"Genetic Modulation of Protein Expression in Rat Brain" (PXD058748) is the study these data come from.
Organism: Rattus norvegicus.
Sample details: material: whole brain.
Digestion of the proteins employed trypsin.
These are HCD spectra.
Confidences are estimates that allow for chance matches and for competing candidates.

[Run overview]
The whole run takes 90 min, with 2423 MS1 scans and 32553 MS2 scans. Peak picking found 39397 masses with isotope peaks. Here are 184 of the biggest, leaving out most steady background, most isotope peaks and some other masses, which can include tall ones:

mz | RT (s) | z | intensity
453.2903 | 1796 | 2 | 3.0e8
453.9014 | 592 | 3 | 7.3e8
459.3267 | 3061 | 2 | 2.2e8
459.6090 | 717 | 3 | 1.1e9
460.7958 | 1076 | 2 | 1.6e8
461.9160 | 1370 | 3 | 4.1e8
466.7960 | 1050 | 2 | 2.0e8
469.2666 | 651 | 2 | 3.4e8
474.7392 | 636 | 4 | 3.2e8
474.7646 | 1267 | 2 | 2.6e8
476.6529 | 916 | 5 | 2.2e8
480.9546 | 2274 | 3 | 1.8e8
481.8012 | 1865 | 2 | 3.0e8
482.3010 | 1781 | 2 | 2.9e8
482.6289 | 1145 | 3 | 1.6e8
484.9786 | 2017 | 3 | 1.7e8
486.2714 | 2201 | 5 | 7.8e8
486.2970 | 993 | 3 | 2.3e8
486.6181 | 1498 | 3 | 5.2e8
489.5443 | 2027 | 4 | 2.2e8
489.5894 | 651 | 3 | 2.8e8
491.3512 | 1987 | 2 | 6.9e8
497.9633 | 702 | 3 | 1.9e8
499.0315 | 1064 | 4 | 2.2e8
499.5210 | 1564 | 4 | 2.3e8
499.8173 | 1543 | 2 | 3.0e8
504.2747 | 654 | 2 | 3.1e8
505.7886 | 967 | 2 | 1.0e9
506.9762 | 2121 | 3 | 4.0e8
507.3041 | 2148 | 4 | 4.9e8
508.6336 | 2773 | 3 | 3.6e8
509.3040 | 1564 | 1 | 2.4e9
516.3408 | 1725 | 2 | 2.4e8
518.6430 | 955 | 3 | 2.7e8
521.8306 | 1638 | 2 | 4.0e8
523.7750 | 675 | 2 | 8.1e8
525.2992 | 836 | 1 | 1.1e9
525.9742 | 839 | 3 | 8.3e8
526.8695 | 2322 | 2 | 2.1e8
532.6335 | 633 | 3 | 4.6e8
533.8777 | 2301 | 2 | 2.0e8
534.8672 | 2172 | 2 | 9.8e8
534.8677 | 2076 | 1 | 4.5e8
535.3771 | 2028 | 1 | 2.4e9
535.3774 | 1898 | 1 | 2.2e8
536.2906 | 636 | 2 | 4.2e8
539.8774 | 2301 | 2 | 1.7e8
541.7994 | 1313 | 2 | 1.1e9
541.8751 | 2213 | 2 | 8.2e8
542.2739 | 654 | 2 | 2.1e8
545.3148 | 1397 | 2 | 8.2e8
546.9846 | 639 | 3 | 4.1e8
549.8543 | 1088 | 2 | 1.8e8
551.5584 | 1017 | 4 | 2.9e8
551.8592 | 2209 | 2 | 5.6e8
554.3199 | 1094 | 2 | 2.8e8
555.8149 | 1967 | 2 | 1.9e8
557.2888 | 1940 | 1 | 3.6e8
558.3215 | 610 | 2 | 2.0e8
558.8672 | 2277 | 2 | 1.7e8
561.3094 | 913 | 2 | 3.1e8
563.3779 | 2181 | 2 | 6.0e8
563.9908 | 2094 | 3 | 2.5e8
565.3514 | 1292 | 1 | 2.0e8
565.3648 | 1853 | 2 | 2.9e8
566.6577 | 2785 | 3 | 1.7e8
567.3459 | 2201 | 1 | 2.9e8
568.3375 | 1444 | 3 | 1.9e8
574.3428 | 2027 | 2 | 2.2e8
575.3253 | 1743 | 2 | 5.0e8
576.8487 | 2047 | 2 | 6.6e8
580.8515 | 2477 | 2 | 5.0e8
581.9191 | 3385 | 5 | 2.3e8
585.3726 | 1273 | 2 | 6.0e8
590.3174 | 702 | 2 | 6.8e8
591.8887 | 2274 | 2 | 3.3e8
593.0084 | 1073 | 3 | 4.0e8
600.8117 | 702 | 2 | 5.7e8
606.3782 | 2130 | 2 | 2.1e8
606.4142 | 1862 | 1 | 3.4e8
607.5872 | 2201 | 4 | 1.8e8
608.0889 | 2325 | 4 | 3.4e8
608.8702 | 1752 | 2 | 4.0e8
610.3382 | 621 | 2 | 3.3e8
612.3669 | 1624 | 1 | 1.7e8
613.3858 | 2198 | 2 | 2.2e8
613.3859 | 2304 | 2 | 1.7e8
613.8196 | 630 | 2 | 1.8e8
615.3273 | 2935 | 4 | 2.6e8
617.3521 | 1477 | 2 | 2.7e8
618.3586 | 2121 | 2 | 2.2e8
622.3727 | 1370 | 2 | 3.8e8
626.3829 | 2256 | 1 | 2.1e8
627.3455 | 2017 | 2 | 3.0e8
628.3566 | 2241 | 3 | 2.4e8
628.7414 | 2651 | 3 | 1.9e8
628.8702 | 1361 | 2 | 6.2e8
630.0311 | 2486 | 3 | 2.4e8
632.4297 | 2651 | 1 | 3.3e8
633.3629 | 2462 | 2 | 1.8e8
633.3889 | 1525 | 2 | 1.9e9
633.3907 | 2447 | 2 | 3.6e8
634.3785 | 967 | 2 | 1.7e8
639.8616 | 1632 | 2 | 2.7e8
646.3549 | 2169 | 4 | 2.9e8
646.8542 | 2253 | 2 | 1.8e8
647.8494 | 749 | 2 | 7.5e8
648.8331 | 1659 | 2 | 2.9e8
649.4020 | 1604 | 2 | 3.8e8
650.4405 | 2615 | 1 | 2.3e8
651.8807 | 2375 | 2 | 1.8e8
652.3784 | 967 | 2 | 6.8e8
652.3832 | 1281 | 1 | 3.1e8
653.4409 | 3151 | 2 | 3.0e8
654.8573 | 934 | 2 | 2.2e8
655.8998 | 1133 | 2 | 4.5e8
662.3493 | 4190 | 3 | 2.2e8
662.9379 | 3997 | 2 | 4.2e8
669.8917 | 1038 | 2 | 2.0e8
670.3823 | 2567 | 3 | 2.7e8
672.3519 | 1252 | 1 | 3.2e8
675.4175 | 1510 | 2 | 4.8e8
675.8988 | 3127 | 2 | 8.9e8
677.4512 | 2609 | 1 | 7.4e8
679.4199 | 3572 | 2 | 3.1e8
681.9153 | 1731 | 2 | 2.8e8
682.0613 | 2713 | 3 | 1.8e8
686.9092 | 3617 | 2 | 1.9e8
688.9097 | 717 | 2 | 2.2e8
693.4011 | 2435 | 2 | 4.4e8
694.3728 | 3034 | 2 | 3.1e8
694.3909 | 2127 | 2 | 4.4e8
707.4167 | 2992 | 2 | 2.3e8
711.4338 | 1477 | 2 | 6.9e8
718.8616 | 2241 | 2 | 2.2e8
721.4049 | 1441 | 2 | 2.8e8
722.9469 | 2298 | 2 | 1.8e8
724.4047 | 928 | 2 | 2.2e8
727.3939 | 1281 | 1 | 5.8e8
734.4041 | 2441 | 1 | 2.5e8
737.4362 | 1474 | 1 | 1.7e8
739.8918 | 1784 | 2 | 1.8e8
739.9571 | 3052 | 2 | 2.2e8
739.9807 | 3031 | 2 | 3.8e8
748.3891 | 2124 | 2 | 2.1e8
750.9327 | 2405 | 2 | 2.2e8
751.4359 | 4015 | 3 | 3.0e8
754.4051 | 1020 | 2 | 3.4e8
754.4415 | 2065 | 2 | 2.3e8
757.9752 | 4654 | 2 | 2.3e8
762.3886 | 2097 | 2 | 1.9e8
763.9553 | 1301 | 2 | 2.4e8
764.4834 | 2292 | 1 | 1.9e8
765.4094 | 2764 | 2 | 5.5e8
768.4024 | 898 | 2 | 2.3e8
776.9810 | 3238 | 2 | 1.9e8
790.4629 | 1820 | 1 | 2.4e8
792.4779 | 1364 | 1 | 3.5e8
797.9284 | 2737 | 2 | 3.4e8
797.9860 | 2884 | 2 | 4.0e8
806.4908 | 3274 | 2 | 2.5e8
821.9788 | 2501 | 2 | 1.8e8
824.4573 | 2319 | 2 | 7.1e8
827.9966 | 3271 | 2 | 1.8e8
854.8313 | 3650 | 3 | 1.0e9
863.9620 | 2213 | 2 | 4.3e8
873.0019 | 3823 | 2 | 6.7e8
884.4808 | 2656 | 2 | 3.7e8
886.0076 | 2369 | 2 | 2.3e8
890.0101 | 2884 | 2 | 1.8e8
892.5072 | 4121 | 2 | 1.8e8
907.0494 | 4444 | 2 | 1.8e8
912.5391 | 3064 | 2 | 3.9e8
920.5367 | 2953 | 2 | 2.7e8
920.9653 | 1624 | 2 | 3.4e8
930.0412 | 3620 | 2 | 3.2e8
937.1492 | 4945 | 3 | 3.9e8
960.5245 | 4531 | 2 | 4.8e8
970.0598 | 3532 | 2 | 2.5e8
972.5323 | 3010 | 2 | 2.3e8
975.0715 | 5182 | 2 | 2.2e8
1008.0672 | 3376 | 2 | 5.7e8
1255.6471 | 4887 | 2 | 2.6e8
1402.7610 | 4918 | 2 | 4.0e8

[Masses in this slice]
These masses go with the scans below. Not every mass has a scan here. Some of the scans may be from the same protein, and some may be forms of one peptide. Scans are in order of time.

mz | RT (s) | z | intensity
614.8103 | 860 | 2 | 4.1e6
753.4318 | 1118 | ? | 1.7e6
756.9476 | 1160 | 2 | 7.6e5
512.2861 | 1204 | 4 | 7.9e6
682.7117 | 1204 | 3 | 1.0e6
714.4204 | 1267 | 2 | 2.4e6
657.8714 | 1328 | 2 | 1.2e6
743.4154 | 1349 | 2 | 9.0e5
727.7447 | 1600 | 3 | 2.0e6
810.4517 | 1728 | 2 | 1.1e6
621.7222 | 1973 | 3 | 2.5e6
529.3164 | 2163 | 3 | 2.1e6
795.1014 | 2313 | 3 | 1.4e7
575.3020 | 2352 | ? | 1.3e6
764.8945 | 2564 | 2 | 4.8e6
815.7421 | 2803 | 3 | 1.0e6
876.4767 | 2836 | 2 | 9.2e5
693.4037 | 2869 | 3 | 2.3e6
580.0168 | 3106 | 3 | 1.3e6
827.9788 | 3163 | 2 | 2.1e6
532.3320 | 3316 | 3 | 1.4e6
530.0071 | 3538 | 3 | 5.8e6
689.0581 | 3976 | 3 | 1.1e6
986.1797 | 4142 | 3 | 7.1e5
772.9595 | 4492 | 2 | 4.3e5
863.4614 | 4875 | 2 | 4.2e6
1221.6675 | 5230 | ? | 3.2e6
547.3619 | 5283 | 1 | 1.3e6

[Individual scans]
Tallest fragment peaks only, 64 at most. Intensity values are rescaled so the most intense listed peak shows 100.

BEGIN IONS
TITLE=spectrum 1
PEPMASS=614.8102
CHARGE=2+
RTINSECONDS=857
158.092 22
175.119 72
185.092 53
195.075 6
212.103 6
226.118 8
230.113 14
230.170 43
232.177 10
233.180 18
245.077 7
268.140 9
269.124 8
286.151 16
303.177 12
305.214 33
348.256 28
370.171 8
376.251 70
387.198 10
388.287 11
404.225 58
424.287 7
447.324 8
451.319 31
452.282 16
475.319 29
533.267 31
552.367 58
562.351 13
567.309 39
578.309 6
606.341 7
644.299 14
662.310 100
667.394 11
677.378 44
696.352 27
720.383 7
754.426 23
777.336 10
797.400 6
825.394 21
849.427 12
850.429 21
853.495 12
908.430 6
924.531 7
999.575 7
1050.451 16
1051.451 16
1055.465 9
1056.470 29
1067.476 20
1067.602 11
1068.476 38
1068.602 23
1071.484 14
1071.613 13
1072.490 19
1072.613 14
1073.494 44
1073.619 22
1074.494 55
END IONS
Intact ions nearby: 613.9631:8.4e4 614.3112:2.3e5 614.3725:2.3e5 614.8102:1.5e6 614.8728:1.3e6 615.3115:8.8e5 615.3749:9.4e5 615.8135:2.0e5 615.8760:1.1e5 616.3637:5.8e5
Fragment ions: y1 +R at 175.119, y2 +Q at 303.177, y3 +T at 404.225, y4 +E at 533.267, y5 +E at 662.310, y6 +D at 777.336, b1 +[TMTpro]-F at 452.282, b2 +D at 567.309, b3 +E at 696.352, b4 +E at 825.394, y1-NH3 at 158.092, y2-NH3 at 286.151, y3-NH3 at 387.198, y5-H2O at 644.299, b5-H2O at 908.430, a1 at 424.287, a4 at 797.400, cleaved tag at 305.214
Assignment: [TMTpro]-FDEETQR [almost certain, 99%]
From: LIM domain kinase 1 (Limk1, P53669)

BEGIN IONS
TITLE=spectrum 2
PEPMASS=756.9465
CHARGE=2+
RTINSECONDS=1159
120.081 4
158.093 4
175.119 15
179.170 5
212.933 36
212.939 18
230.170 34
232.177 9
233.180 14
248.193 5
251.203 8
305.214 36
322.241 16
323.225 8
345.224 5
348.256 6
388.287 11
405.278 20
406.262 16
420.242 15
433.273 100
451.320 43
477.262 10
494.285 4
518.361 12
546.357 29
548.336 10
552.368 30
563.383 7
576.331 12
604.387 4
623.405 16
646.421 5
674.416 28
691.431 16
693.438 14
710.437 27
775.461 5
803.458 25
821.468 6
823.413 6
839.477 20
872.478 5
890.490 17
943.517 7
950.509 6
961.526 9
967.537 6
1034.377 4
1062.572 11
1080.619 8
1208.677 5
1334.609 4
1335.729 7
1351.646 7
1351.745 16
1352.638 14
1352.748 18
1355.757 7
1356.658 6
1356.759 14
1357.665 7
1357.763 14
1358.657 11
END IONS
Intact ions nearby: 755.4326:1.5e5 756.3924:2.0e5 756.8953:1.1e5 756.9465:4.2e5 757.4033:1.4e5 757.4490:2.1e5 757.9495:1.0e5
Fragment ions: y1 +K[TMTpro] at 451.320, y2 +T at 552.368, y3 +A at 623.405, y4 +S at 710.437, y5 +E at 839.477, y5++ at 420.242, y6 +Q at 967.537, y7 +L at 1080.619, b1 +[TMTpro]-Q at 433.273, b2 +L at 546.357, b3 +Q at 674.416, b4 +E at 803.458, b5 +S at 890.490, b6 +A at 961.526, b7 +T at 1062.572, y5-H2O at 821.468, y6-NH3 at 950.509, b5-H2O at 872.478, b6-H2O at 943.517, a1 at 405.278, a2 at 518.361, a3 at 646.421, a4 at 775.461, cleaved tag at 305.214
Assignment: [TMTpro]-QLQESATK[TMTpro] [almost certain, 99%]
From: HAUS augmin-like complex, subunit 7 (Haus7, A0A0G2JYQ1)

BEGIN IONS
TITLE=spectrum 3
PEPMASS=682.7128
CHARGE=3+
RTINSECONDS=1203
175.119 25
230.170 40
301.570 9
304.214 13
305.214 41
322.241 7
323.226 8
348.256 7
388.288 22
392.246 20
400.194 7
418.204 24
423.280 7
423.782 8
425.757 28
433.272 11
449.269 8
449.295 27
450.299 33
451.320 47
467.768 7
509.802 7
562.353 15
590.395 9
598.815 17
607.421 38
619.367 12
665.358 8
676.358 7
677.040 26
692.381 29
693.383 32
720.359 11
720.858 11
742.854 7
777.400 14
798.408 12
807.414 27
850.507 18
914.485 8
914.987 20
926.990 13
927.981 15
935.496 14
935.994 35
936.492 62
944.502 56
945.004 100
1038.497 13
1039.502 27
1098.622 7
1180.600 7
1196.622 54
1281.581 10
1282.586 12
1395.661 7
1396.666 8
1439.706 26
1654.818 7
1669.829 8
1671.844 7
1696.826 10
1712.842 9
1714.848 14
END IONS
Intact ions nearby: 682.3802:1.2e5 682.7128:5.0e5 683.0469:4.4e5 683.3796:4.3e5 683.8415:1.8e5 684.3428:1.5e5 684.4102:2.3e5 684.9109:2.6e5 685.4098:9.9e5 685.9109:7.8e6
Fragment ions: y1 +K[TMTpro] at 451.320, y2 +R at 607.421, y2++ at 304.214, y4 +QD at 850.507, y4++ at 425.757, b1 +[TMTpro]-S at 392.246, b2 +G at 449.269, b3 +L at 562.353, b6++ +SRE at 467.768, b8 +FD at 1196.622, b8++ at 598.815, b10 +QD at 1439.706, b10++ at 720.359, b11++ +R at 798.408, y2-NH3 at 590.395, parent-NH3+++ at 677.040, int. QDR at 400.194, cleaved tag at 305.214, b10++ M+1 at 720.858
Assignment: [TMTpro]-SGLSREFDQDRK[TMTpro] [almost certain, 99%]
From: Microtubule-associated protein 2 (Map2, P15146)

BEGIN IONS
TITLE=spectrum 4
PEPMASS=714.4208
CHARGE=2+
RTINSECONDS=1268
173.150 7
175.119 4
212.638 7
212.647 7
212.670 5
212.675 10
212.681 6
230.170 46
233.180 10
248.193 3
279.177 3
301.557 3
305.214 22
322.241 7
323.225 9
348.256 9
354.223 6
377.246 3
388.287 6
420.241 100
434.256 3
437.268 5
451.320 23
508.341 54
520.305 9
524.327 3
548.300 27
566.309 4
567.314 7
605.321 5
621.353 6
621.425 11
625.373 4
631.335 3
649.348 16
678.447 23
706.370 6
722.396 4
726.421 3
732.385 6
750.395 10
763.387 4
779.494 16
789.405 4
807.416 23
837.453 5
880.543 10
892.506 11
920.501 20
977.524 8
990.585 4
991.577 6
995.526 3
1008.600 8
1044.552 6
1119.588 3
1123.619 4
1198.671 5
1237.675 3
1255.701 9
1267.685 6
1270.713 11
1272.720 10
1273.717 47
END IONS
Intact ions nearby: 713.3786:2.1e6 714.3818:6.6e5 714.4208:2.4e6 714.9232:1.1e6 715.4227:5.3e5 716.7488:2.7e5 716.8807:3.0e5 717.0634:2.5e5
Fragment ions: y1 +K[TMTpro] at 451.320, y2 +G at 508.341, y3 +L at 621.425, y4 +G at 678.447, y5 +T at 779.494, y6 +T at 880.543, y7 +Q at 1008.600, b1 +[TMTpro]-D at 420.241, b2 +Q at 548.300, b3 +T at 649.348, b4 +T at 750.395, b5 +G at 807.416, b6 +L at 920.501, b7 +G at 977.524, y7-H2O at 990.585, y7-NH3 at 991.577, b3-H2O at 631.335, b4-H2O at 732.385, b5-H2O at 789.405, a2 at 520.305, a3 at 621.353, a4 at 722.396, a6 at 892.506, cleaved tag at 305.214
Assignment: [TMTpro]-DQTTGLGK[TMTpro] [almost certain, 99%]
From: Advillin (Avil, Q9WU06)

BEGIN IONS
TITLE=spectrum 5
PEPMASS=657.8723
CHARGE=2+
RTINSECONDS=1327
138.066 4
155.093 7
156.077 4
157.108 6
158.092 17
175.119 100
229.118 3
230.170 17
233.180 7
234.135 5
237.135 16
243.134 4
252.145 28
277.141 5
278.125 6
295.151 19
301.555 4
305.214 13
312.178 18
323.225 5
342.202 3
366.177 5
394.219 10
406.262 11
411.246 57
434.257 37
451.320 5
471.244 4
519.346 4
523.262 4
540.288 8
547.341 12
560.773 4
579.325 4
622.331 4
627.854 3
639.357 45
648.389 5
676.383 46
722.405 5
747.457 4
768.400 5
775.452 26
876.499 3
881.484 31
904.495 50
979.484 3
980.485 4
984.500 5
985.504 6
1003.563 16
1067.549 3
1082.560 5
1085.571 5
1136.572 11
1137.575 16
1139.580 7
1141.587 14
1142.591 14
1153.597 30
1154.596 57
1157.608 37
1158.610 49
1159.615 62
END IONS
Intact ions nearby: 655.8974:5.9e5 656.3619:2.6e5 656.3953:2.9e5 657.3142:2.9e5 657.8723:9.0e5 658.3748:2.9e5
Fragment ions: y1 +R at 175.119, y2 +H at 312.178, y3 +V at 411.246, y4 +E at 540.288, y5 +V at 639.357, y6 +E at 768.400, y7 +L at 881.484, b1 +[TMTpro]-E at 434.257, b2 +L at 547.341, b3 +E at 676.383, b4 +V at 775.452, b5 +E at 904.495, b6 +V at 1003.563, y1-H2O at 157.108, y1-NH3 at 158.092, y2-NH3 at 295.151, y3-NH3 at 394.219, y4-NH3 at 523.262, y5-NH3 at 622.331, a1 at 406.262, a2 at 519.346, a3 at 648.389, a4 at 747.457, a5 at 876.499, int. EV at 229.118, int. VH at 237.135, int. LE at 243.134, int. LEV at 342.202, int. EVH at 366.177, int. LEVE at 471.244, cleaved tag at 305.214
Assignment: [TMTpro]-ELEVEVHR [almost certain, 99%]
From: PNMA family member 8B (Pnma8b, D3ZQN3)

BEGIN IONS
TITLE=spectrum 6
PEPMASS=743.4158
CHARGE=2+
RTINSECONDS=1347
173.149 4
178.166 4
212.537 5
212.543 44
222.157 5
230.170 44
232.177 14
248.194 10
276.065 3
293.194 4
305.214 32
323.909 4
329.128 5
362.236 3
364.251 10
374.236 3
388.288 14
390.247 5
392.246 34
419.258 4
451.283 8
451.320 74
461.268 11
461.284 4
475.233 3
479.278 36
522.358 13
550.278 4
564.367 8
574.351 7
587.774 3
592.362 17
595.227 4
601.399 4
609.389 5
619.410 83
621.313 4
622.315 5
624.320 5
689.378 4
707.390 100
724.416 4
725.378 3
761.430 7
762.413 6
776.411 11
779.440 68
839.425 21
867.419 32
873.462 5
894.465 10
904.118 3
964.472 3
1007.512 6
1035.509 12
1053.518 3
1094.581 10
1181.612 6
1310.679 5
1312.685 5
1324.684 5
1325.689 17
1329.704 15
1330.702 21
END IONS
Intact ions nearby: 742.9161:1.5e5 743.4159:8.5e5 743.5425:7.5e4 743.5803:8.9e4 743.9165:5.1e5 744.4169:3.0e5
Fragment ions: y1 +K[TMTpro] at 451.320, y2 +A at 522.358, y3 +P at 619.410, y4 +C[Carbamidomethyl] at 779.440, y5 +D at 894.465, y7 +SL at 1094.581, b1 +[TMTpro]-S at 392.246, b2 +S at 479.278, b3 +L at 592.362, b4 +D at 707.390, b5 +C[Carbamidomethyl] at 867.419, b6 +P at 964.472, b7 +A at 1035.509, y3-H2O at 601.399, y4-H2O at 761.430, y4-NH3 at 762.413, b2-H2O at 461.268, b3-H2O at 574.351, b4-H2O at 689.378, a1 at 364.251, a2 at 451.283, a3 at 564.367, a5 at 839.425, a7 at 1007.512, int. DC[Carbamidomethyl] at 276.065, int. C[Carbamidomethyl]PA at 329.128, cleaved tag at 305.214
Assignment: [TMTpro]-SSLDC[Carbamidomethyl]PAK[TMTpro] [almost certain, 99%]
From: Roundabout guidance receptor 2 (Robo2, A0ABK0LCL0)

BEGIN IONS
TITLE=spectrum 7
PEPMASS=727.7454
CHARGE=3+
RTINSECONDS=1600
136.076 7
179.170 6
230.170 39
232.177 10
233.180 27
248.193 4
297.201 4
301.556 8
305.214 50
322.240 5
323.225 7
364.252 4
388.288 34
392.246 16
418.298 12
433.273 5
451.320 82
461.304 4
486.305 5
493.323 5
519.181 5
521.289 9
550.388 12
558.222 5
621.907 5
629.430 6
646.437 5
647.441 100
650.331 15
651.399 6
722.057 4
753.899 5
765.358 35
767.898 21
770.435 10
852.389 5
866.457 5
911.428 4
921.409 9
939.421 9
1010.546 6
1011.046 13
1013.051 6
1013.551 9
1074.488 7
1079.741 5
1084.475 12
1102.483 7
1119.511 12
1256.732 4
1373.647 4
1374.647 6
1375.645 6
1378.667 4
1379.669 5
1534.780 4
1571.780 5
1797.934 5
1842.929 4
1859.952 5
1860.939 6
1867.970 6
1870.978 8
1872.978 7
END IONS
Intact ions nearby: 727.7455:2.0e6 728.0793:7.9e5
Fragment ions: y1 +K[TMTpro] at 451.320, y2 +V at 550.388, y3 +P at 647.441, y4 +K[TMTpro] at 1079.741, y5++ +Y at 621.907, b1 +[TMTpro]-S at 392.246, b2 +E at 521.289, b3 +E at 650.331, b4 +D at 765.358, b5 +S at 852.389, b6 +S at 939.421, b7 +Y at 1102.483, b8 +K[TMTpro] at 1534.780, b8++ at 767.898, y3-H2O at 629.430, b6-H2O at 921.409, b7-H2O at 1084.475, a1 at 364.252, a6 at 911.428, a7 at 1074.488, int. SSYK[TMTpro] at 770.435, imm. Y at 136.076, cleaved tag at 305.214
Assignment: [TMTpro]-SEEDSSYK[TMTpro]PVK[TMTpro] [almost certain, 99%]
From: Nipped-B protein (Nipbl, A0A0G2K0J4)

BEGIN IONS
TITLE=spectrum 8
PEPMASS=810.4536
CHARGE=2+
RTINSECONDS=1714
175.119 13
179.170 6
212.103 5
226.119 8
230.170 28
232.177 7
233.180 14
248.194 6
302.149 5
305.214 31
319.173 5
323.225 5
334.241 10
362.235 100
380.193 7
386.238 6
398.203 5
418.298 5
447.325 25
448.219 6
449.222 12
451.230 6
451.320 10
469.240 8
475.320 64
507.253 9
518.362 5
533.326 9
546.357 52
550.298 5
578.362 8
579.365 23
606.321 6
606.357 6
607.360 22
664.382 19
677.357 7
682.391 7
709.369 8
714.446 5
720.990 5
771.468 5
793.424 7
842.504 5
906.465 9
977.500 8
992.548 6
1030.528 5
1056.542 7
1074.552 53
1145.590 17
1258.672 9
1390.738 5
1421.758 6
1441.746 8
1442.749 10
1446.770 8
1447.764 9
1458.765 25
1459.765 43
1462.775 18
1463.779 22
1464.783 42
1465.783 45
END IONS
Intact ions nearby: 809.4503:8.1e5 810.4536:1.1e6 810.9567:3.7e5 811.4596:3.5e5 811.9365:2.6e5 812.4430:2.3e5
Fragment ions: y1 +R at 175.119, y3 +GS at 319.173, y5 +ST at 507.253, y6 +V at 606.321, y7 +A at 677.357, y10 +GAT at 906.465, y11 +A at 977.500, y12 +P at 1074.552, y13 +A at 1145.590, y14 +L at 1258.672, b1 +[TMTpro]-G at 362.235, b2 +L at 475.320, b3 +A at 546.357, b5 +PA at 714.446, b6 +G at 771.468, b7 +A at 842.504, y3-NH3 at 302.149, y12-H2O at 1056.542, a1 at 334.241, a2 at 447.325, a3 at 518.362, int. PAG at 226.119, int. PAGAT at 398.203, int. PAGATA at 469.240, cleaved tag at 305.214
Assignment: [TMTpro]-GLAPAGATAVSTGSR [almost certain, 99%]
From: PNMA family member 8B (Pnma8b, D3ZQN3)

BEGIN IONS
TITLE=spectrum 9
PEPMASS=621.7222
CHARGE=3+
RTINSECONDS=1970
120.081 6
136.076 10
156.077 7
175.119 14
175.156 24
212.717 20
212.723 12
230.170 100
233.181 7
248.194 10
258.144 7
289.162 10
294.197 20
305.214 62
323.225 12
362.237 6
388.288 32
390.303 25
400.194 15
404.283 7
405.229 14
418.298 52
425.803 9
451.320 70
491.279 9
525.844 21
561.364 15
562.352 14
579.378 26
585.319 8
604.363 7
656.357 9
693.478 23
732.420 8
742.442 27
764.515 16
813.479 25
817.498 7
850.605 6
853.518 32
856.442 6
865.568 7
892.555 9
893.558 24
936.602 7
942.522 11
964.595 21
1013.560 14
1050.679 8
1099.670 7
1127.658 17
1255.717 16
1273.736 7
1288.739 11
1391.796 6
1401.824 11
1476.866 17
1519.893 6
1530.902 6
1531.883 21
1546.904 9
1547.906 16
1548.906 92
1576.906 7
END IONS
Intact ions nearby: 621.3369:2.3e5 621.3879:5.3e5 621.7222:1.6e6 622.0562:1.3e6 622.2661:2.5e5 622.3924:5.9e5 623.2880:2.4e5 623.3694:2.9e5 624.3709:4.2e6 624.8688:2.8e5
Fragment ions: y1 +K[TMTpro] at 451.320, y2 +Q at 579.378, y3 +Y at 742.442, y4 +A at 813.479, y5 +E at 942.522, y6 +A at 1013.560, b1 +[TMTpro]-L at 418.298, b2 +K[TMTpro] at 850.605, b2++ at 425.803, b4 +AE at 1050.679, b4++ at 525.844, b5++ +A at 561.364, y2-NH3 at 562.352, a1 at 390.303, imm. Y at 136.076, cleaved tag at 305.214
Assignment: [TMTpro]-LK[TMTpro]AEAYQK[TMTpro] [almost certain, 99%]
From: Flotillin-2 (Flot2, Q9Z2S9)

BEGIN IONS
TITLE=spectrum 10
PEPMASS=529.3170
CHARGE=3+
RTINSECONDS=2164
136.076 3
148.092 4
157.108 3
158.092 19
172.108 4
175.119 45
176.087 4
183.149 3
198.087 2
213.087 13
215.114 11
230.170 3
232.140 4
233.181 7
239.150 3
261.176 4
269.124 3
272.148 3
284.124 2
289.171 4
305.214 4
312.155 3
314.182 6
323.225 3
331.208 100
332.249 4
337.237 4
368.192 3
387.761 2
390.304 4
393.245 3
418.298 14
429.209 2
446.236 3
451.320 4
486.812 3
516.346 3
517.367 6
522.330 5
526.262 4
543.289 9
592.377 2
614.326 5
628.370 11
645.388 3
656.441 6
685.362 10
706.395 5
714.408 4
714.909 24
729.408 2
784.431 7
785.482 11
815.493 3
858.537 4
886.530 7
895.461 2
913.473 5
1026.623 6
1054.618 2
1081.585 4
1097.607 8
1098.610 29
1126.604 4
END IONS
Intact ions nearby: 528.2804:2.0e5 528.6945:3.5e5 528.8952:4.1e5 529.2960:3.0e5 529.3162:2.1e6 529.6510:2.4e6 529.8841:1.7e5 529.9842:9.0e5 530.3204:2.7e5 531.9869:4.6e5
Fragment ions: y1 +R at 175.119, y2 +G at 232.140, y3 +V at 331.208, y4 +D at 446.236, y5 +P at 543.289, y5++ at 272.148, y6 +A at 614.326, y7 +A at 685.362, y8 +V at 784.431, y9 +E at 913.473, b1 +[TMTpro]-L at 418.298, b2 +V at 517.367, b3++ +R at 337.237, b6++ +EVA at 486.812, b7++ +A at 522.330, b9++ +PD at 628.370, y1-H2O at 157.108, y1-NH3 at 158.092, y2-NH3 at 215.114, y3-NH3 at 314.182, y4-NH3 at 429.209, y5-NH3 at 526.262, y9-H2O at 895.461, b3-NH3 at 656.441, b4-NH3 at 785.482, b4-NH3++ at 393.245, b7-NH3 at 1026.623, a1 at 390.304, int. PD at 213.087, int. APD at 284.124, int. PDV at 312.155, cleaved tag at 305.214
Assignment: [TMTpro]-LVREVAAPDVGR [almost certain, 99%]
From: Flotillin-2 (Flot2, Q9Z2S9)

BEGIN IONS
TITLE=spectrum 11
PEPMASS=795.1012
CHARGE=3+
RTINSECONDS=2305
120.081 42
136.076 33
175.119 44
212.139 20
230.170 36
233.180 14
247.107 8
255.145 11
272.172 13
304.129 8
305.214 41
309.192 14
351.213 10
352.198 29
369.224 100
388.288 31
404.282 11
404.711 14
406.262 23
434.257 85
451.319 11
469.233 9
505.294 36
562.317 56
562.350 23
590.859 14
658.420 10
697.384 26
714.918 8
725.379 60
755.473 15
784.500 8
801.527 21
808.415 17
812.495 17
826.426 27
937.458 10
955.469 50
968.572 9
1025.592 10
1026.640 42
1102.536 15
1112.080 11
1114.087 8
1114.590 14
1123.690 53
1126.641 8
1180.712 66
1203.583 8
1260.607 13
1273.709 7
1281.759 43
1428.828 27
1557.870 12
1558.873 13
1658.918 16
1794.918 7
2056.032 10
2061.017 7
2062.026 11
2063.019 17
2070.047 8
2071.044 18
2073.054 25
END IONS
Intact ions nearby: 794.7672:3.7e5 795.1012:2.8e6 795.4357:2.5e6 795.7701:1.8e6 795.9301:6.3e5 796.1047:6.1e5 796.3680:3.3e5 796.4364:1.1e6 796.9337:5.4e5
Fragment ions: y1 +R at 175.119, y2 +P at 272.172, y3 +P at 369.224, y4 +K[TMTpro] at 801.527, y6 +PQ at 1026.640, y7 +P at 1123.690, y7++ at 562.350, y8 +G at 1180.712, y8++ at 590.859, y9 +T at 1281.759, y10 +F at 1428.828, y10++ at 714.918, y11 +E at 1557.870, y12 +T at 1658.918, b1 +[TMTpro]-E at 434.257, b2 +A at 505.294, b3 +G at 562.317, b4 +Y at 725.379, b5 +T at 826.426, b6 +E at 955.469, b7 +F at 1102.536, b8 +T at 1203.583, b9 +G at 1260.607, y2-NH3 at 255.145, y3-H2O at 351.213, y3-NH3 at 352.198, y4-NH3 at 784.500, b5-H2O at 808.415, b6-H2O at 937.458, a1 at 406.262, a4 at 697.384, int. PQK[TMTpro] at 658.420, int. PPQK[TMTpro] at 755.473, imm. F at 120.081, imm. Y at 136.076, cleaved tag at 305.214, y11 M+1 at 1558.873
Assignment: [TMTpro]-EAGYTEFTGPPQK[TMTpro]PPR [almost certain, 99%]
From: Protein-tyrosine kinase 2-beta (Ptk2b, P70600)

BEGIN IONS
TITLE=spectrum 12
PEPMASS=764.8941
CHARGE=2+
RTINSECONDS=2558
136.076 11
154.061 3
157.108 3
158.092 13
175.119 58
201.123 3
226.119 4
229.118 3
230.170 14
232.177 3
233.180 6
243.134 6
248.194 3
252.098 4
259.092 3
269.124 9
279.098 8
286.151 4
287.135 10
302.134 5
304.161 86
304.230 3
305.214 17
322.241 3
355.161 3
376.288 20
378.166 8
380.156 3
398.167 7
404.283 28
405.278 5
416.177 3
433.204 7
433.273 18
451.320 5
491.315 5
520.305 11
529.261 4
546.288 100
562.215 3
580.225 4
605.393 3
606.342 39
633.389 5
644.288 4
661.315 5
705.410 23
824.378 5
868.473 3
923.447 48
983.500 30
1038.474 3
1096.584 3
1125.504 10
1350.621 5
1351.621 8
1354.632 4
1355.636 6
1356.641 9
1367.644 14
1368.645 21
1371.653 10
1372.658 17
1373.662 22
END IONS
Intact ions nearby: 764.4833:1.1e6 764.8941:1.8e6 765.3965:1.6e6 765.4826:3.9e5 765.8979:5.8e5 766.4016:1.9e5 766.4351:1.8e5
Fragment ions: y1 +R at 175.119, y2 +E at 304.161, y3 +E at 433.204, y4 +I at 546.288, y5 +D at 661.315, y6 +Y at 824.378, y7 +V at 923.447, y8 +D at 1038.474, y9 +S at 1125.504, b1 +[TMTpro]-V at 404.283, b2 +S at 491.315, b3 +D at 606.342, b4 +V at 705.410, b5 +Y at 868.473, b6 +D at 983.500, b7 +I at 1096.584, y1-H2O at 157.108, y1-NH3 at 158.092, y2-H2O at 286.151, y2-NH3 at 287.135, y3-NH3 at 416.177, y4-NH3 at 529.261, y5-NH3 at 644.288, a1 at 376.288, int. DI-CO at 201.123, int. DI at 229.118, int. IE at 243.134, int. EE at 259.092, int. YD at 279.098, int. SDV at 302.134, int. DVY at 378.166, imm. Y at 136.076, cleaved tag at 305.214
Assignment: [TMTpro]-VSDVYDIEER [almost certain, 99%]
From: Myosin light chain kinase, smooth muscle (Mylk, D3ZFU9)

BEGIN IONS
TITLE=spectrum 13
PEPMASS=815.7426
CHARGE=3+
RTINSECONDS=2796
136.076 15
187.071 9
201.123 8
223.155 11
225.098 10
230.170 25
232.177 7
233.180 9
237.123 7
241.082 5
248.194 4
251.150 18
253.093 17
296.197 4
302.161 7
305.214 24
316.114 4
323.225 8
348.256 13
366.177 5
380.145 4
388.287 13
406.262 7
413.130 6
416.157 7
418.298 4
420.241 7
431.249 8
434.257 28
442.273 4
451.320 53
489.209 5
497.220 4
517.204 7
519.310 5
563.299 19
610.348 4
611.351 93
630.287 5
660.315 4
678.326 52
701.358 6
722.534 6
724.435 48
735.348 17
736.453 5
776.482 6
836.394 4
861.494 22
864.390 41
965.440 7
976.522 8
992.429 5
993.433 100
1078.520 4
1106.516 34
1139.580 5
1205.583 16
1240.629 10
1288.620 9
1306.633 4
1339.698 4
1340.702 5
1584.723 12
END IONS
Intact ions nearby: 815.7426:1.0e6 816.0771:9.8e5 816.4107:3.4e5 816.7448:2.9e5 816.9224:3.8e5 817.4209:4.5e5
Fragment ions: y1 +K[TMTpro] at 451.320, y2 +C[Carbamidomethyl] at 611.351, y3 +L at 724.435, y4 +H at 861.494, y4++ at 431.249, y5 +D at 976.522, y6 +Y at 1139.580, y7 +T at 1240.629, y8 +V at 1339.698, b1 +[TMTpro]-E at 434.257, b2 +E at 563.299, b3 +D at 678.326, b4 +G at 735.348, b5 +E at 864.390, b6 +E at 993.433, b7 +I at 1106.516, b8 +V at 1205.583, b9 +T at 1306.633, b11 +YD at 1584.723, b3-H2O at 660.315, b9-H2O at 1288.620, a1 at 406.262, a5 at 836.394, a6 at 965.440, a7 at 1078.520, int. GE at 187.071, int. VT at 201.123, int. HL-CO at 223.155, int. DH-CO at 225.098, int. HL at 251.150, int. DH at 253.093, int. GEE at 316.114, int. DHL at 366.177, int. TYD at 380.145, int. YDH at 416.157, int. TYDH at 517.204, imm. Y at 136.076, cleaved tag at 305.214, y8 M+1 at 1340.702
Assignment: [TMTpro]-EEDGEEIVTYDHLC[Carbamidomethyl]K[TMTpro] [almost certain, 99%]
From: Protein farnesyltransferase subunit beta (Fntb, A6HCB6)

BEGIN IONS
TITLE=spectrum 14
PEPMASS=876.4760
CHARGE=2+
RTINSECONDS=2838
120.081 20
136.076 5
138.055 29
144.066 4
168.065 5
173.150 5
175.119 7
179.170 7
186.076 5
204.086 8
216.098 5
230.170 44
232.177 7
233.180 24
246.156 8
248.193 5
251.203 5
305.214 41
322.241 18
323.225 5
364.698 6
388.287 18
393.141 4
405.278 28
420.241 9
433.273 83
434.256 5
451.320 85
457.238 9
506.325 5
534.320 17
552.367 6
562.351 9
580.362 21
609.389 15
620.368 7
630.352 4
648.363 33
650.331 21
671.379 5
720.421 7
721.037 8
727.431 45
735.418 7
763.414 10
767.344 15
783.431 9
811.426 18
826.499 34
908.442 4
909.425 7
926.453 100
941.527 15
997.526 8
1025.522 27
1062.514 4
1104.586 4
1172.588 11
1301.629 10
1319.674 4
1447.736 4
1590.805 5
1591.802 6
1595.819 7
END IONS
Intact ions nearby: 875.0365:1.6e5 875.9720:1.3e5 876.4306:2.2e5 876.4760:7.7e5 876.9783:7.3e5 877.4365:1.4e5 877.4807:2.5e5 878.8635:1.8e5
Fragment ions: y1 +K[TMTpro] at 451.320, y2 +E at 580.362, y3 +F at 727.431, y4 +V at 826.499, y5 +D at 941.527, y6 +Y at 1104.586, y8 +TN at 1319.674, b1 +[TMTpro]-Q at 433.273, b2 +T at 534.320, b3 +N at 648.363, b4 +Y at 811.426, b5 +D at 926.453, b6 +V at 1025.522, b7 +F at 1172.588, b8 +E at 1301.629, y2-H2O at 562.351, b3-H2O at 630.352, b5-H2O at 908.442, b5-NH3 at 909.425, a1 at 405.278, a2 at 506.325, a3 at 620.368, a4 at 783.431, a6 at 997.526, int. TN at 216.098, int. NYD at 393.141, imm. F at 120.081, imm. Y at 136.076, cleaved tag at 305.214
Assignment: [TMTpro]-QTNYDVFEK[TMTpro] [almost certain, 99%]
From: Small ribosomal subunit protein uS15m (Mrps15, Q5XI37)

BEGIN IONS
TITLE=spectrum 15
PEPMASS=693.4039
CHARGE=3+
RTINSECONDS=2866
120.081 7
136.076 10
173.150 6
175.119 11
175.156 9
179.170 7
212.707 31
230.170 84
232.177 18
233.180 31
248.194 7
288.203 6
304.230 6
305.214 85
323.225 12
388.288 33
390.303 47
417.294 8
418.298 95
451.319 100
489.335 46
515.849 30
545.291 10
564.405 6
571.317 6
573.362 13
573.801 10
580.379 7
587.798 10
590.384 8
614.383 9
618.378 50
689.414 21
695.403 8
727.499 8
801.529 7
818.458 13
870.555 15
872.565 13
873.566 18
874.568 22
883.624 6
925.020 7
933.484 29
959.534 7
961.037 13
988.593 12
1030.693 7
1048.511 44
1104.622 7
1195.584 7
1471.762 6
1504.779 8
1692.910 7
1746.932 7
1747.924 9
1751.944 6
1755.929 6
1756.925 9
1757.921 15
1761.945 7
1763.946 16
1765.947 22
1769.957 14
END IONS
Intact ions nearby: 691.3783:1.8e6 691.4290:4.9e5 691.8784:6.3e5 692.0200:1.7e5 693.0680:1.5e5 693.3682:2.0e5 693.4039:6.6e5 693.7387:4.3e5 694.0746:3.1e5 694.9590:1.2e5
Fragment ions: y1 +K[TMTpro] at 451.319, y2 +K[TMTpro] at 883.624, y3 +F at 1030.693, y3++ at 515.849, y4++ +D at 573.362, y6++ +ED at 695.403, b1 +[TMTpro]-L at 418.298, b2 +A at 489.335, b3 +E at 618.378, b4 +A at 689.414, b5 +E at 818.458, b6 +D at 933.484, b7 +D at 1048.511, b8 +F at 1195.584, a1 at 390.303, a3 at 590.384, int. FK[TMTpro] at 580.379, imm. F at 120.081, cleaved tag at 305.214
Assignment: [TMTpro]-LAEAEDDFK[TMTpro]K[TMTpro] [almost certain, 99%]
From: DnaJ homolog subfamily C member 3 (Dnajc3, Q9R0T3)

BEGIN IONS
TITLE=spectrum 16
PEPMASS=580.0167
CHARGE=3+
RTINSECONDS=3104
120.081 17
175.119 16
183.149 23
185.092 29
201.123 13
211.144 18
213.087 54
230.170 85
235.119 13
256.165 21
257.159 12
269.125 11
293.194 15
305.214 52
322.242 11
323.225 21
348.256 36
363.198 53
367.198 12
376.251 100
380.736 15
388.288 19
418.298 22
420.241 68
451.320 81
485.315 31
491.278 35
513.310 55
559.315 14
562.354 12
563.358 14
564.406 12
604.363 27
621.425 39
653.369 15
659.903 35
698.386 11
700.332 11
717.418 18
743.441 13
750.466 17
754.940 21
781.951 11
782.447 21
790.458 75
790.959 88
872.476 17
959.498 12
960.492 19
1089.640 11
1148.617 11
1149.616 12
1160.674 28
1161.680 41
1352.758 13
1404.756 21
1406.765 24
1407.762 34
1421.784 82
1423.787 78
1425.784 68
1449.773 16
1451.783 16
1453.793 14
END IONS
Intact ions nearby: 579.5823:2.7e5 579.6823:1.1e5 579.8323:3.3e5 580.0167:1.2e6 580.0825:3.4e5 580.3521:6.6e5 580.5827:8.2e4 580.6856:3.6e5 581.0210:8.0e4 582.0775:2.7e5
Fragment ions: y1 +K[TMTpro] at 451.320, y2 +L at 564.406, y3 +G at 621.425, y4 +E at 750.466, y9++ at 659.903, b1 +[TMTpro]-D at 420.241, b2 +A at 491.278, b3 +L at 604.363, b4++ +R at 380.736, b7++ +EVE at 559.315, b4-NH3 at 743.441, b5-NH3 at 872.476, cleaved tag at 305.214
Assignment: [TMTpro]-DALREVEGLK[TMTpro] [almost certain, 99%]
From: Rho guanine nucleotide exchange factor 2 (Arhgef2, Q5FVC2)

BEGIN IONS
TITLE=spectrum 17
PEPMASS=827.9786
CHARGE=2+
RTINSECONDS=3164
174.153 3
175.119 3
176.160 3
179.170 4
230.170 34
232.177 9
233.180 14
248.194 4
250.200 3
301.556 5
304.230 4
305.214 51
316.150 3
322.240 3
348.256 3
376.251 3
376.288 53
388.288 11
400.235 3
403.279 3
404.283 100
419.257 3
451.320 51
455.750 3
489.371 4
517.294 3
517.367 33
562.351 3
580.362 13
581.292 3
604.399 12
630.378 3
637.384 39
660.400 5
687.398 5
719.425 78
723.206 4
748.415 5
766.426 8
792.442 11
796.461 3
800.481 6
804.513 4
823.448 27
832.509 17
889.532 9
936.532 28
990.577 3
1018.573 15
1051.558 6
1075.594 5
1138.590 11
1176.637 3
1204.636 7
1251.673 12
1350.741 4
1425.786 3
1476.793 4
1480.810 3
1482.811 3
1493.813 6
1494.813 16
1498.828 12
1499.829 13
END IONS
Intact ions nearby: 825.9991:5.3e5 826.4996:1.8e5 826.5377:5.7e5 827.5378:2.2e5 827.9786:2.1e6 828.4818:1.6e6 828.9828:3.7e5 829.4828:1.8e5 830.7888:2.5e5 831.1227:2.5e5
Fragment ions: y1 +K[TMTpro] at 451.320, y2 +E at 580.362, y3 +G at 637.384, y4 +E at 766.426, y5 +G at 823.448, y6 +L at 936.532, y7 +D at 1051.558, y8 +S at 1138.590, y9 +L at 1251.673, b1 +[TMTpro]-V at 404.283, b2 +L at 517.367, b3 +S at 604.399, b4 +D at 719.425, b5 +L at 832.509, b6 +G at 889.532, b7 +E at 1018.573, b8 +G at 1075.594, b9 +E at 1204.636, y2-H2O at 562.351, y4-H2O at 748.415, a1 at 376.288, a2 at 489.371, a5 at 804.513, a7 at 990.577, a9 at 1176.637, int. LSD at 316.150, cleaved tag at 305.214
Assignment: [TMTpro]-VLSDLGEGEK[TMTpro] [almost certain, 99%]
From: Plastin 1 (Pls1, A0A0G2QC04)

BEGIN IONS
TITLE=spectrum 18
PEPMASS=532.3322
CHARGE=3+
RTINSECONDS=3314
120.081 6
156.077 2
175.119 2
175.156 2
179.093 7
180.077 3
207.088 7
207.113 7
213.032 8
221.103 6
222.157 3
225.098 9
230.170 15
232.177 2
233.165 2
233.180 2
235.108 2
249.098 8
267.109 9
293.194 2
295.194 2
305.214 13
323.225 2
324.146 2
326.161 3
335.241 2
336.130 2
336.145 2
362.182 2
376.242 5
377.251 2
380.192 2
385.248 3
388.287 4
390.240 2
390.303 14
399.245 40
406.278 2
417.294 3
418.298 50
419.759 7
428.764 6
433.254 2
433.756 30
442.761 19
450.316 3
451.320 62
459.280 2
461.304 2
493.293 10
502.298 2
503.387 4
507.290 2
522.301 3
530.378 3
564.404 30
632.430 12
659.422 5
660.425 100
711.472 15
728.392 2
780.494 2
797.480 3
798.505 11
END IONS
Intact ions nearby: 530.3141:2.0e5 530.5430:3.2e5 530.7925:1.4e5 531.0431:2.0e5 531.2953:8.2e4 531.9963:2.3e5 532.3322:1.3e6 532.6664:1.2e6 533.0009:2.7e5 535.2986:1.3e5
Fragment ions: y1 +K[TMTpro] at 451.320, y2 +I at 564.404, y3 +F at 711.472, y4 +S at 798.505, b1 +[TMTpro]-L at 418.298, b3 +LE at 660.425, b4 +H at 797.480, b4++ at 399.245, b5++ +S at 442.761, y4-H2O at 780.494, y5-H2O++ at 459.280, b4-H2O++ at 390.240, b5-H2O++ at 433.756, b6-H2O++ at 507.290, a1 at 390.303, a2 at 503.387, a3 at 632.430, int. HS-H2O at 207.088, int. SF-CO at 207.113, int. HS at 225.098, int. SF at 235.108, int. EH-H2O at 249.098, int. EH at 267.109, int. LEH-H2O at 362.182, int. LEH at 380.192, imm. F at 120.081, cleaved tag at 305.214
Assignment: [TMTpro]-LLEHSFIK[TMTpro] [almost certain, 99%]
From: Dual specificity mitogen-activated protein kinase kinase 7 (Map2k7, Q4KSH7)

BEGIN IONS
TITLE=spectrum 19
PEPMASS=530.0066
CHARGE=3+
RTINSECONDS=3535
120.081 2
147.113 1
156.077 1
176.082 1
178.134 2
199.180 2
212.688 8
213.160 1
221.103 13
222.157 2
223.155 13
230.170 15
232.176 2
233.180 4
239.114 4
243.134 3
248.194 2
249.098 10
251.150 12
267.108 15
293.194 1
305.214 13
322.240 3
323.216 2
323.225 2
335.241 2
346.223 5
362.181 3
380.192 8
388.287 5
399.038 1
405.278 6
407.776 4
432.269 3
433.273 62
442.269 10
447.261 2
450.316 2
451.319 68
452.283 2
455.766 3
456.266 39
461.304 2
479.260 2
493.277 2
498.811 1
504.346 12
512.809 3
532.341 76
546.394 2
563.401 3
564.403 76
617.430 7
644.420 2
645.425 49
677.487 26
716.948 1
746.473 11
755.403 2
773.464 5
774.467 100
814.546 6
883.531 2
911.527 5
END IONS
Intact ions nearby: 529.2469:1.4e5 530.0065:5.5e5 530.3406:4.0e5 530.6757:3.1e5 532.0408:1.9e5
Fragment ions: y1 +K[TMTpro] at 451.319, y2 +L at 564.403, y3 +L at 677.487, y4 +H at 814.546, y4++ at 407.776, b1 +[TMTpro]-Q at 433.273, b2 +V at 532.341, b3 +L at 645.425, b4 +E at 774.467, b5 +H at 911.527, b5++ at 456.266, b6++ +L at 512.809, y2-H2O at 546.394, b5-H2O++ at 447.261, a1 at 405.278, a2 at 504.346, a3 at 617.430, a4 at 746.473, a5 at 883.531, int. VL at 213.160, int. HL-CO at 223.155, int. EH-CO at 239.114, int. LE at 243.134, int. EH-H2O at 249.098, int. HL at 251.150, int. EH at 267.108, int. LEH-H2O at 362.181, int. LEH at 380.192, int. VLEH at 479.260, int. LEHL at 493.277, cleaved tag at 305.214
Assignment: [TMTpro]-QVLEHLLK[TMTpro] [almost certain, 99%]
From: Vacuolar-sorting protein SNF8 (Snf8, Q5RK19)

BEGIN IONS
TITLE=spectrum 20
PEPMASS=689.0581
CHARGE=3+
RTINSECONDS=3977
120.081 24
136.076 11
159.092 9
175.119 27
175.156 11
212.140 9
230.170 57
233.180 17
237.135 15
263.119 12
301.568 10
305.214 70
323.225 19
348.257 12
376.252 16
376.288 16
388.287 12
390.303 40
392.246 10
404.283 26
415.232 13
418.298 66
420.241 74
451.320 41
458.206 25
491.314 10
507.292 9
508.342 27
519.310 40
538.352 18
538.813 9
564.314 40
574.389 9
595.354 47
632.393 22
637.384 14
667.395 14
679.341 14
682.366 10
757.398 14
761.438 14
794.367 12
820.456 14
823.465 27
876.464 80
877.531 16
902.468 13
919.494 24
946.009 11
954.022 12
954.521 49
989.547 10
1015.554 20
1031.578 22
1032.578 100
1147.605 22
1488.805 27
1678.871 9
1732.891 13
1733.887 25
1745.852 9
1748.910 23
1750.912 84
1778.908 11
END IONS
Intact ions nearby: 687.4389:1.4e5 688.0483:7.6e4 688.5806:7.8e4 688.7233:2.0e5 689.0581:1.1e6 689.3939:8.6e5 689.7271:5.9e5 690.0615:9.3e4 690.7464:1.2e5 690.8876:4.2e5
Fragment ions: y1 +K[TMTpro] at 451.320, y2 +G at 508.342, y3 +E at 637.384, y4 +W at 823.465, y6++ +PR at 538.813, y7++ +I at 595.354, b1 +[TMTpro]-D at 420.241, b2 +V at 519.310, b3 +L at 632.393, b4 +E at 761.438, b5 +D at 876.464, b6 +I at 989.547, a1 at 392.246, a2 at 491.314, imm. W at 159.092, cleaved tag at 305.214
Assignment: [TMTpro]-DVLEDIPRWEGK[TMTpro] [almost certain, 99%]
From: Microtubule-associated protein 2 (Map2, P15146)

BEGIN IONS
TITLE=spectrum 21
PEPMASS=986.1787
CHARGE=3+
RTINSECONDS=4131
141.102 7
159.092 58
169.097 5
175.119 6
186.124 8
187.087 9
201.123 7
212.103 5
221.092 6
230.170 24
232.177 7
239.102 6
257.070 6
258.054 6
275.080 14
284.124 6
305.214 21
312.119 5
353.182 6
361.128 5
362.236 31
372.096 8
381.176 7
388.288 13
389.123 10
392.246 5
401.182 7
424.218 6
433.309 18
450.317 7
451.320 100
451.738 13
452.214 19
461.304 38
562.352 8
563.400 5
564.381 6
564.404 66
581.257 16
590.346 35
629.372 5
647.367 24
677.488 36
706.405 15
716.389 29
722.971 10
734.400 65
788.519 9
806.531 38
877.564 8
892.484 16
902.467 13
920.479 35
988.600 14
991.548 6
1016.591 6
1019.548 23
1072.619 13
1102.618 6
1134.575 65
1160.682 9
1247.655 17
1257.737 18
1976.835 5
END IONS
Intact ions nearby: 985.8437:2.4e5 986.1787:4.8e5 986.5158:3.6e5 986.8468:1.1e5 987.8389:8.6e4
Fragment ions: y1 +K[TMTpro] at 451.320, y2 +L at 564.404, y3 +I at 677.488, y4 +E at 806.531, y5 +A at 877.564, b1 +[TMTpro]-G at 362.236, b2 +V at 461.304, b3 +E at 590.346, b4 +G at 647.367, b5 +S at 734.400, b6 +W at 920.479, b7 +V at 1019.548, b8 +D at 1134.575, b9 +I at 1247.655, y4-H2O at 788.519, y6-H2O at 988.600, y8-CH4SO at 1160.682, y9-CH4SO at 1257.737, b5-H2O at 716.389, b6-H2O at 902.467, a2 at 433.309, a3 at 562.352, a5 at 706.405, a6 at 892.484, a7 at 991.548, int. PA-CO at 141.102, int. PA at 169.097, int. NP at 212.103, int. C[Carbamidomethyl]N at 275.080, int. C[Carbamidomethyl]NN at 389.123, int. WVD at 401.182, imm. W at 159.092, cleaved tag at 305.214
Assignment: [TMTpro]-GVEGSWVDIC[Carbamidomethyl]NNPAM[Oxidation]EAEILK[TMTpro] [highly likely, 90%]
From: Long-chain-fatty-acid--CoA ligase 4 (Acsl4, O35547)

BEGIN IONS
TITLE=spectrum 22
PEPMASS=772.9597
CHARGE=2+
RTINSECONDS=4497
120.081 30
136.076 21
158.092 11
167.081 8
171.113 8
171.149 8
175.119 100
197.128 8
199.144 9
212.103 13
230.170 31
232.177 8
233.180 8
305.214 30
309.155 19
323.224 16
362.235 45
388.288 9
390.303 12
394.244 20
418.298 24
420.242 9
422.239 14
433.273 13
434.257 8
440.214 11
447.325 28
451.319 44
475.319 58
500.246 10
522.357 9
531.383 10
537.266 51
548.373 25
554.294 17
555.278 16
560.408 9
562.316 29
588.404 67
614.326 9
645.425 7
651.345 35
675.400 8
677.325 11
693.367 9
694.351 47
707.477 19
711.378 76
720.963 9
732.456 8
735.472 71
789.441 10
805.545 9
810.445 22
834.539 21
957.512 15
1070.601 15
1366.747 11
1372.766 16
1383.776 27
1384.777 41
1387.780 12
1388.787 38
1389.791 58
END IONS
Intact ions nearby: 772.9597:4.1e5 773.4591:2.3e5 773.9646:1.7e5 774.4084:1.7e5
Fragment ions: y1 +R at 175.119, y5 at 614.326, y6 +P at 711.378, y7 +V at 810.445, y8 +F at 957.512, y9 +L at 1070.601, b1 +[TMTpro]-G at 362.235, b2 +L at 475.319, b3 +L at 588.404, b4 +F at 735.472, b5 +V at 834.539, y1-NH3 at 158.092, y4-NH3 at 500.246, y6-H2O at 693.367, y6-NH3 at 694.351, a2 at 447.325, a3 at 560.408, a4 at 707.477, int. VP at 197.128, int. PN at 212.103, int. PPN at 309.155, int. PPNI at 422.239, int. PNID at 440.214, int. PPNID at 537.266, imm. F at 120.081, cleaved tag at 305.214
Assignment: [TMTpro]-GLLFVPPNIDR [almost certain, 99%]
From: Leucine-rich repeat and fibronectin type-III domain-containing protein 5 (Lrfn5, D4A1J9)

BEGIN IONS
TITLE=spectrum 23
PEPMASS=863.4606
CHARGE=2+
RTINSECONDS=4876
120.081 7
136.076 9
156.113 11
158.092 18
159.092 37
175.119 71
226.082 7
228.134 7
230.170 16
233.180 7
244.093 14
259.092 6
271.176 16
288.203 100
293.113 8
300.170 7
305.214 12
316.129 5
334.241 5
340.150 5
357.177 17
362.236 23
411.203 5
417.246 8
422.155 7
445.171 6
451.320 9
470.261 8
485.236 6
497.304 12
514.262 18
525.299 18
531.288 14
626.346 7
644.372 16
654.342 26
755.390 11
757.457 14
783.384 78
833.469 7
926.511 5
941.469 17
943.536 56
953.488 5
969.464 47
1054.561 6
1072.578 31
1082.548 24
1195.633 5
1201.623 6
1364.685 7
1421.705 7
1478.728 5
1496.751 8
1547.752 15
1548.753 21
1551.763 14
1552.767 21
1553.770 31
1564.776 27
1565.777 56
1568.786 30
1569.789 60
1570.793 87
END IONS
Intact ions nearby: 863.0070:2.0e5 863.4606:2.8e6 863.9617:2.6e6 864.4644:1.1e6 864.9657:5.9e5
Fragment ions: y1 +R at 175.119, y2 +I at 288.203, y3 +E at 417.246, y4 +N at 531.288, y5 +L at 644.372, y6 +L at 757.457, y7 +W at 943.536, y8 +E at 1072.578, y9 +E at 1201.623, y10 +Y at 1364.685, b1 +[TMTpro]-G at 362.236, b2 +Y at 525.299, b3 +E at 654.342, b4 +E at 783.384, b5 +W at 969.464, b6 +L at 1082.548, b7 +L at 1195.633, y1-NH3 at 158.092, y2-NH3 at 271.176, y4-NH3 at 514.262, y7-NH3 at 926.511, y8-H2O at 1054.561, a1 at 334.241, a2 at 497.304, a3 at 626.346, a4 at 755.390, a5 at 941.469, int. NE-H2O at 226.082, int. LN at 228.134, int. NE at 244.093, int. EE at 259.092, int. YE at 293.113, int. WL at 300.170, int. EW at 316.129, int. LNE at 357.177, int. YEE at 422.155, int. EEW at 445.171, int. LLNE at 470.261, imm. Y at 136.076, imm. W at 159.092, cleaved tag at 305.214
Assignment: [TMTpro]-GYEEWLLNEIR [almost certain, 99%]
From: Alpha-actinin-1 (Actn1, Q9Z1P2) (or a close relative)

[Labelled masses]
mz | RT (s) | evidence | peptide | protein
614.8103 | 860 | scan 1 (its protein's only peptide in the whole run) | [TMTpro]-FDEETQR | Limk1 (rests on one peptide)
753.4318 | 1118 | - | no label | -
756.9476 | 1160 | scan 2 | [TMTpro]-QLQESATK[TMTpro] | Haus7
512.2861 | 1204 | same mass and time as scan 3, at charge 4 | [TMTpro]-SGLSREFDQDRK[TMTpro] | Map2
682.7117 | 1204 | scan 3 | [TMTpro]-SGLSREFDQDRK[TMTpro] | Map2
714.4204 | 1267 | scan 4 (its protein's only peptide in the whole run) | [TMTpro]-DQTTGLGK[TMTpro] | Avil (rests on one peptide)
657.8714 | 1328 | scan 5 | [TMTpro]-ELEVEVHR | Pnma8b
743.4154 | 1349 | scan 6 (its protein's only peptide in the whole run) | [TMTpro]-SSLDC[Carbamidomethyl]PAK[TMTpro] | Robo2 (rests on one peptide)
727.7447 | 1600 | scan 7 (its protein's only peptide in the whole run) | [TMTpro]-SEEDSSYK[TMTpro]PVK[TMTpro] | Nipbl (rests on one peptide)
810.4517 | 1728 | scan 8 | [TMTpro]-GLAPAGATAVSTGSR | Pnma8b
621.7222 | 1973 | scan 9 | [TMTpro]-LK[TMTpro]AEAYQK[TMTpro] | Flot2
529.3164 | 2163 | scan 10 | [TMTpro]-LVREVAAPDVGR | Flot2
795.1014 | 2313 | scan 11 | [TMTpro]-EAGYTEFTGPPQK[TMTpro]PPR | Ptk2b
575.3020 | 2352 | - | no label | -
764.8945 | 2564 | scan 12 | [TMTpro]-VSDVYDIEER | Mylk
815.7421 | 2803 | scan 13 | [TMTpro]-EEDGEEIVTYDHLC[Carbamidomethyl]K[TMTpro] | Fntb
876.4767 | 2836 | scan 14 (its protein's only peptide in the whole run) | [TMTpro]-QTNYDVFEK[TMTpro] | Mrps15 (rests on one peptide)
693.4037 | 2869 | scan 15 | [TMTpro]-LAEAEDDFK[TMTpro]K[TMTpro] | Dnajc3
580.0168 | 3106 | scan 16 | [TMTpro]-DALREVEGLK[TMTpro] | Arhgef2
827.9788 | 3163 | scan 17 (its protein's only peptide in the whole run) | [TMTpro]-VLSDLGEGEK[TMTpro] | Pls1 (rests on one peptide)
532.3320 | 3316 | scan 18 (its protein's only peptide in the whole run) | [TMTpro]-LLEHSFIK[TMTpro] | Map2k7 (rests on one peptide)
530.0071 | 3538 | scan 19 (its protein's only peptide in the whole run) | [TMTpro]-QVLEHLLK[TMTpro] | Snf8 (rests on one peptide)
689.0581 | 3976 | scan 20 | [TMTpro]-DVLEDIPRWEGK[TMTpro] | Map2
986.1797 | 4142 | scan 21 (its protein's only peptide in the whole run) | [TMTpro]-GVEGSWVDIC[Carbamidomethyl]NNPAM[Oxidation]EAEILK[TMTpro] | Acsl4 (rests on one peptide)
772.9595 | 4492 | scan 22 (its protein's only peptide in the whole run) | [TMTpro]-GLLFVPPNIDR | Lrfn5 (rests on one peptide)
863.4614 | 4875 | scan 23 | [TMTpro]-GYEEWLLNEIR | Actn1 (or a close relative)
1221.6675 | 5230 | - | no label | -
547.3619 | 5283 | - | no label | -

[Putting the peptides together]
- Scans 3 and 20: 2 peptides of Microtubule-associated protein 2 (Map2, P15146). These scans cover residues 296-307 and 947-958 of its 1861 residues.
- Scans 5 and 8: 2 peptides of PNMA family member 8B (Pnma8b, D3ZQN3). These scans cover residues 12-19 and 572-586 of its 667 residues.
- Scans 9 and 10: 2 peptides of Flotillin-2 (Flot2, Q9Z2S9). These scans cover residues 133-144 and 343-350 of its 428 residues.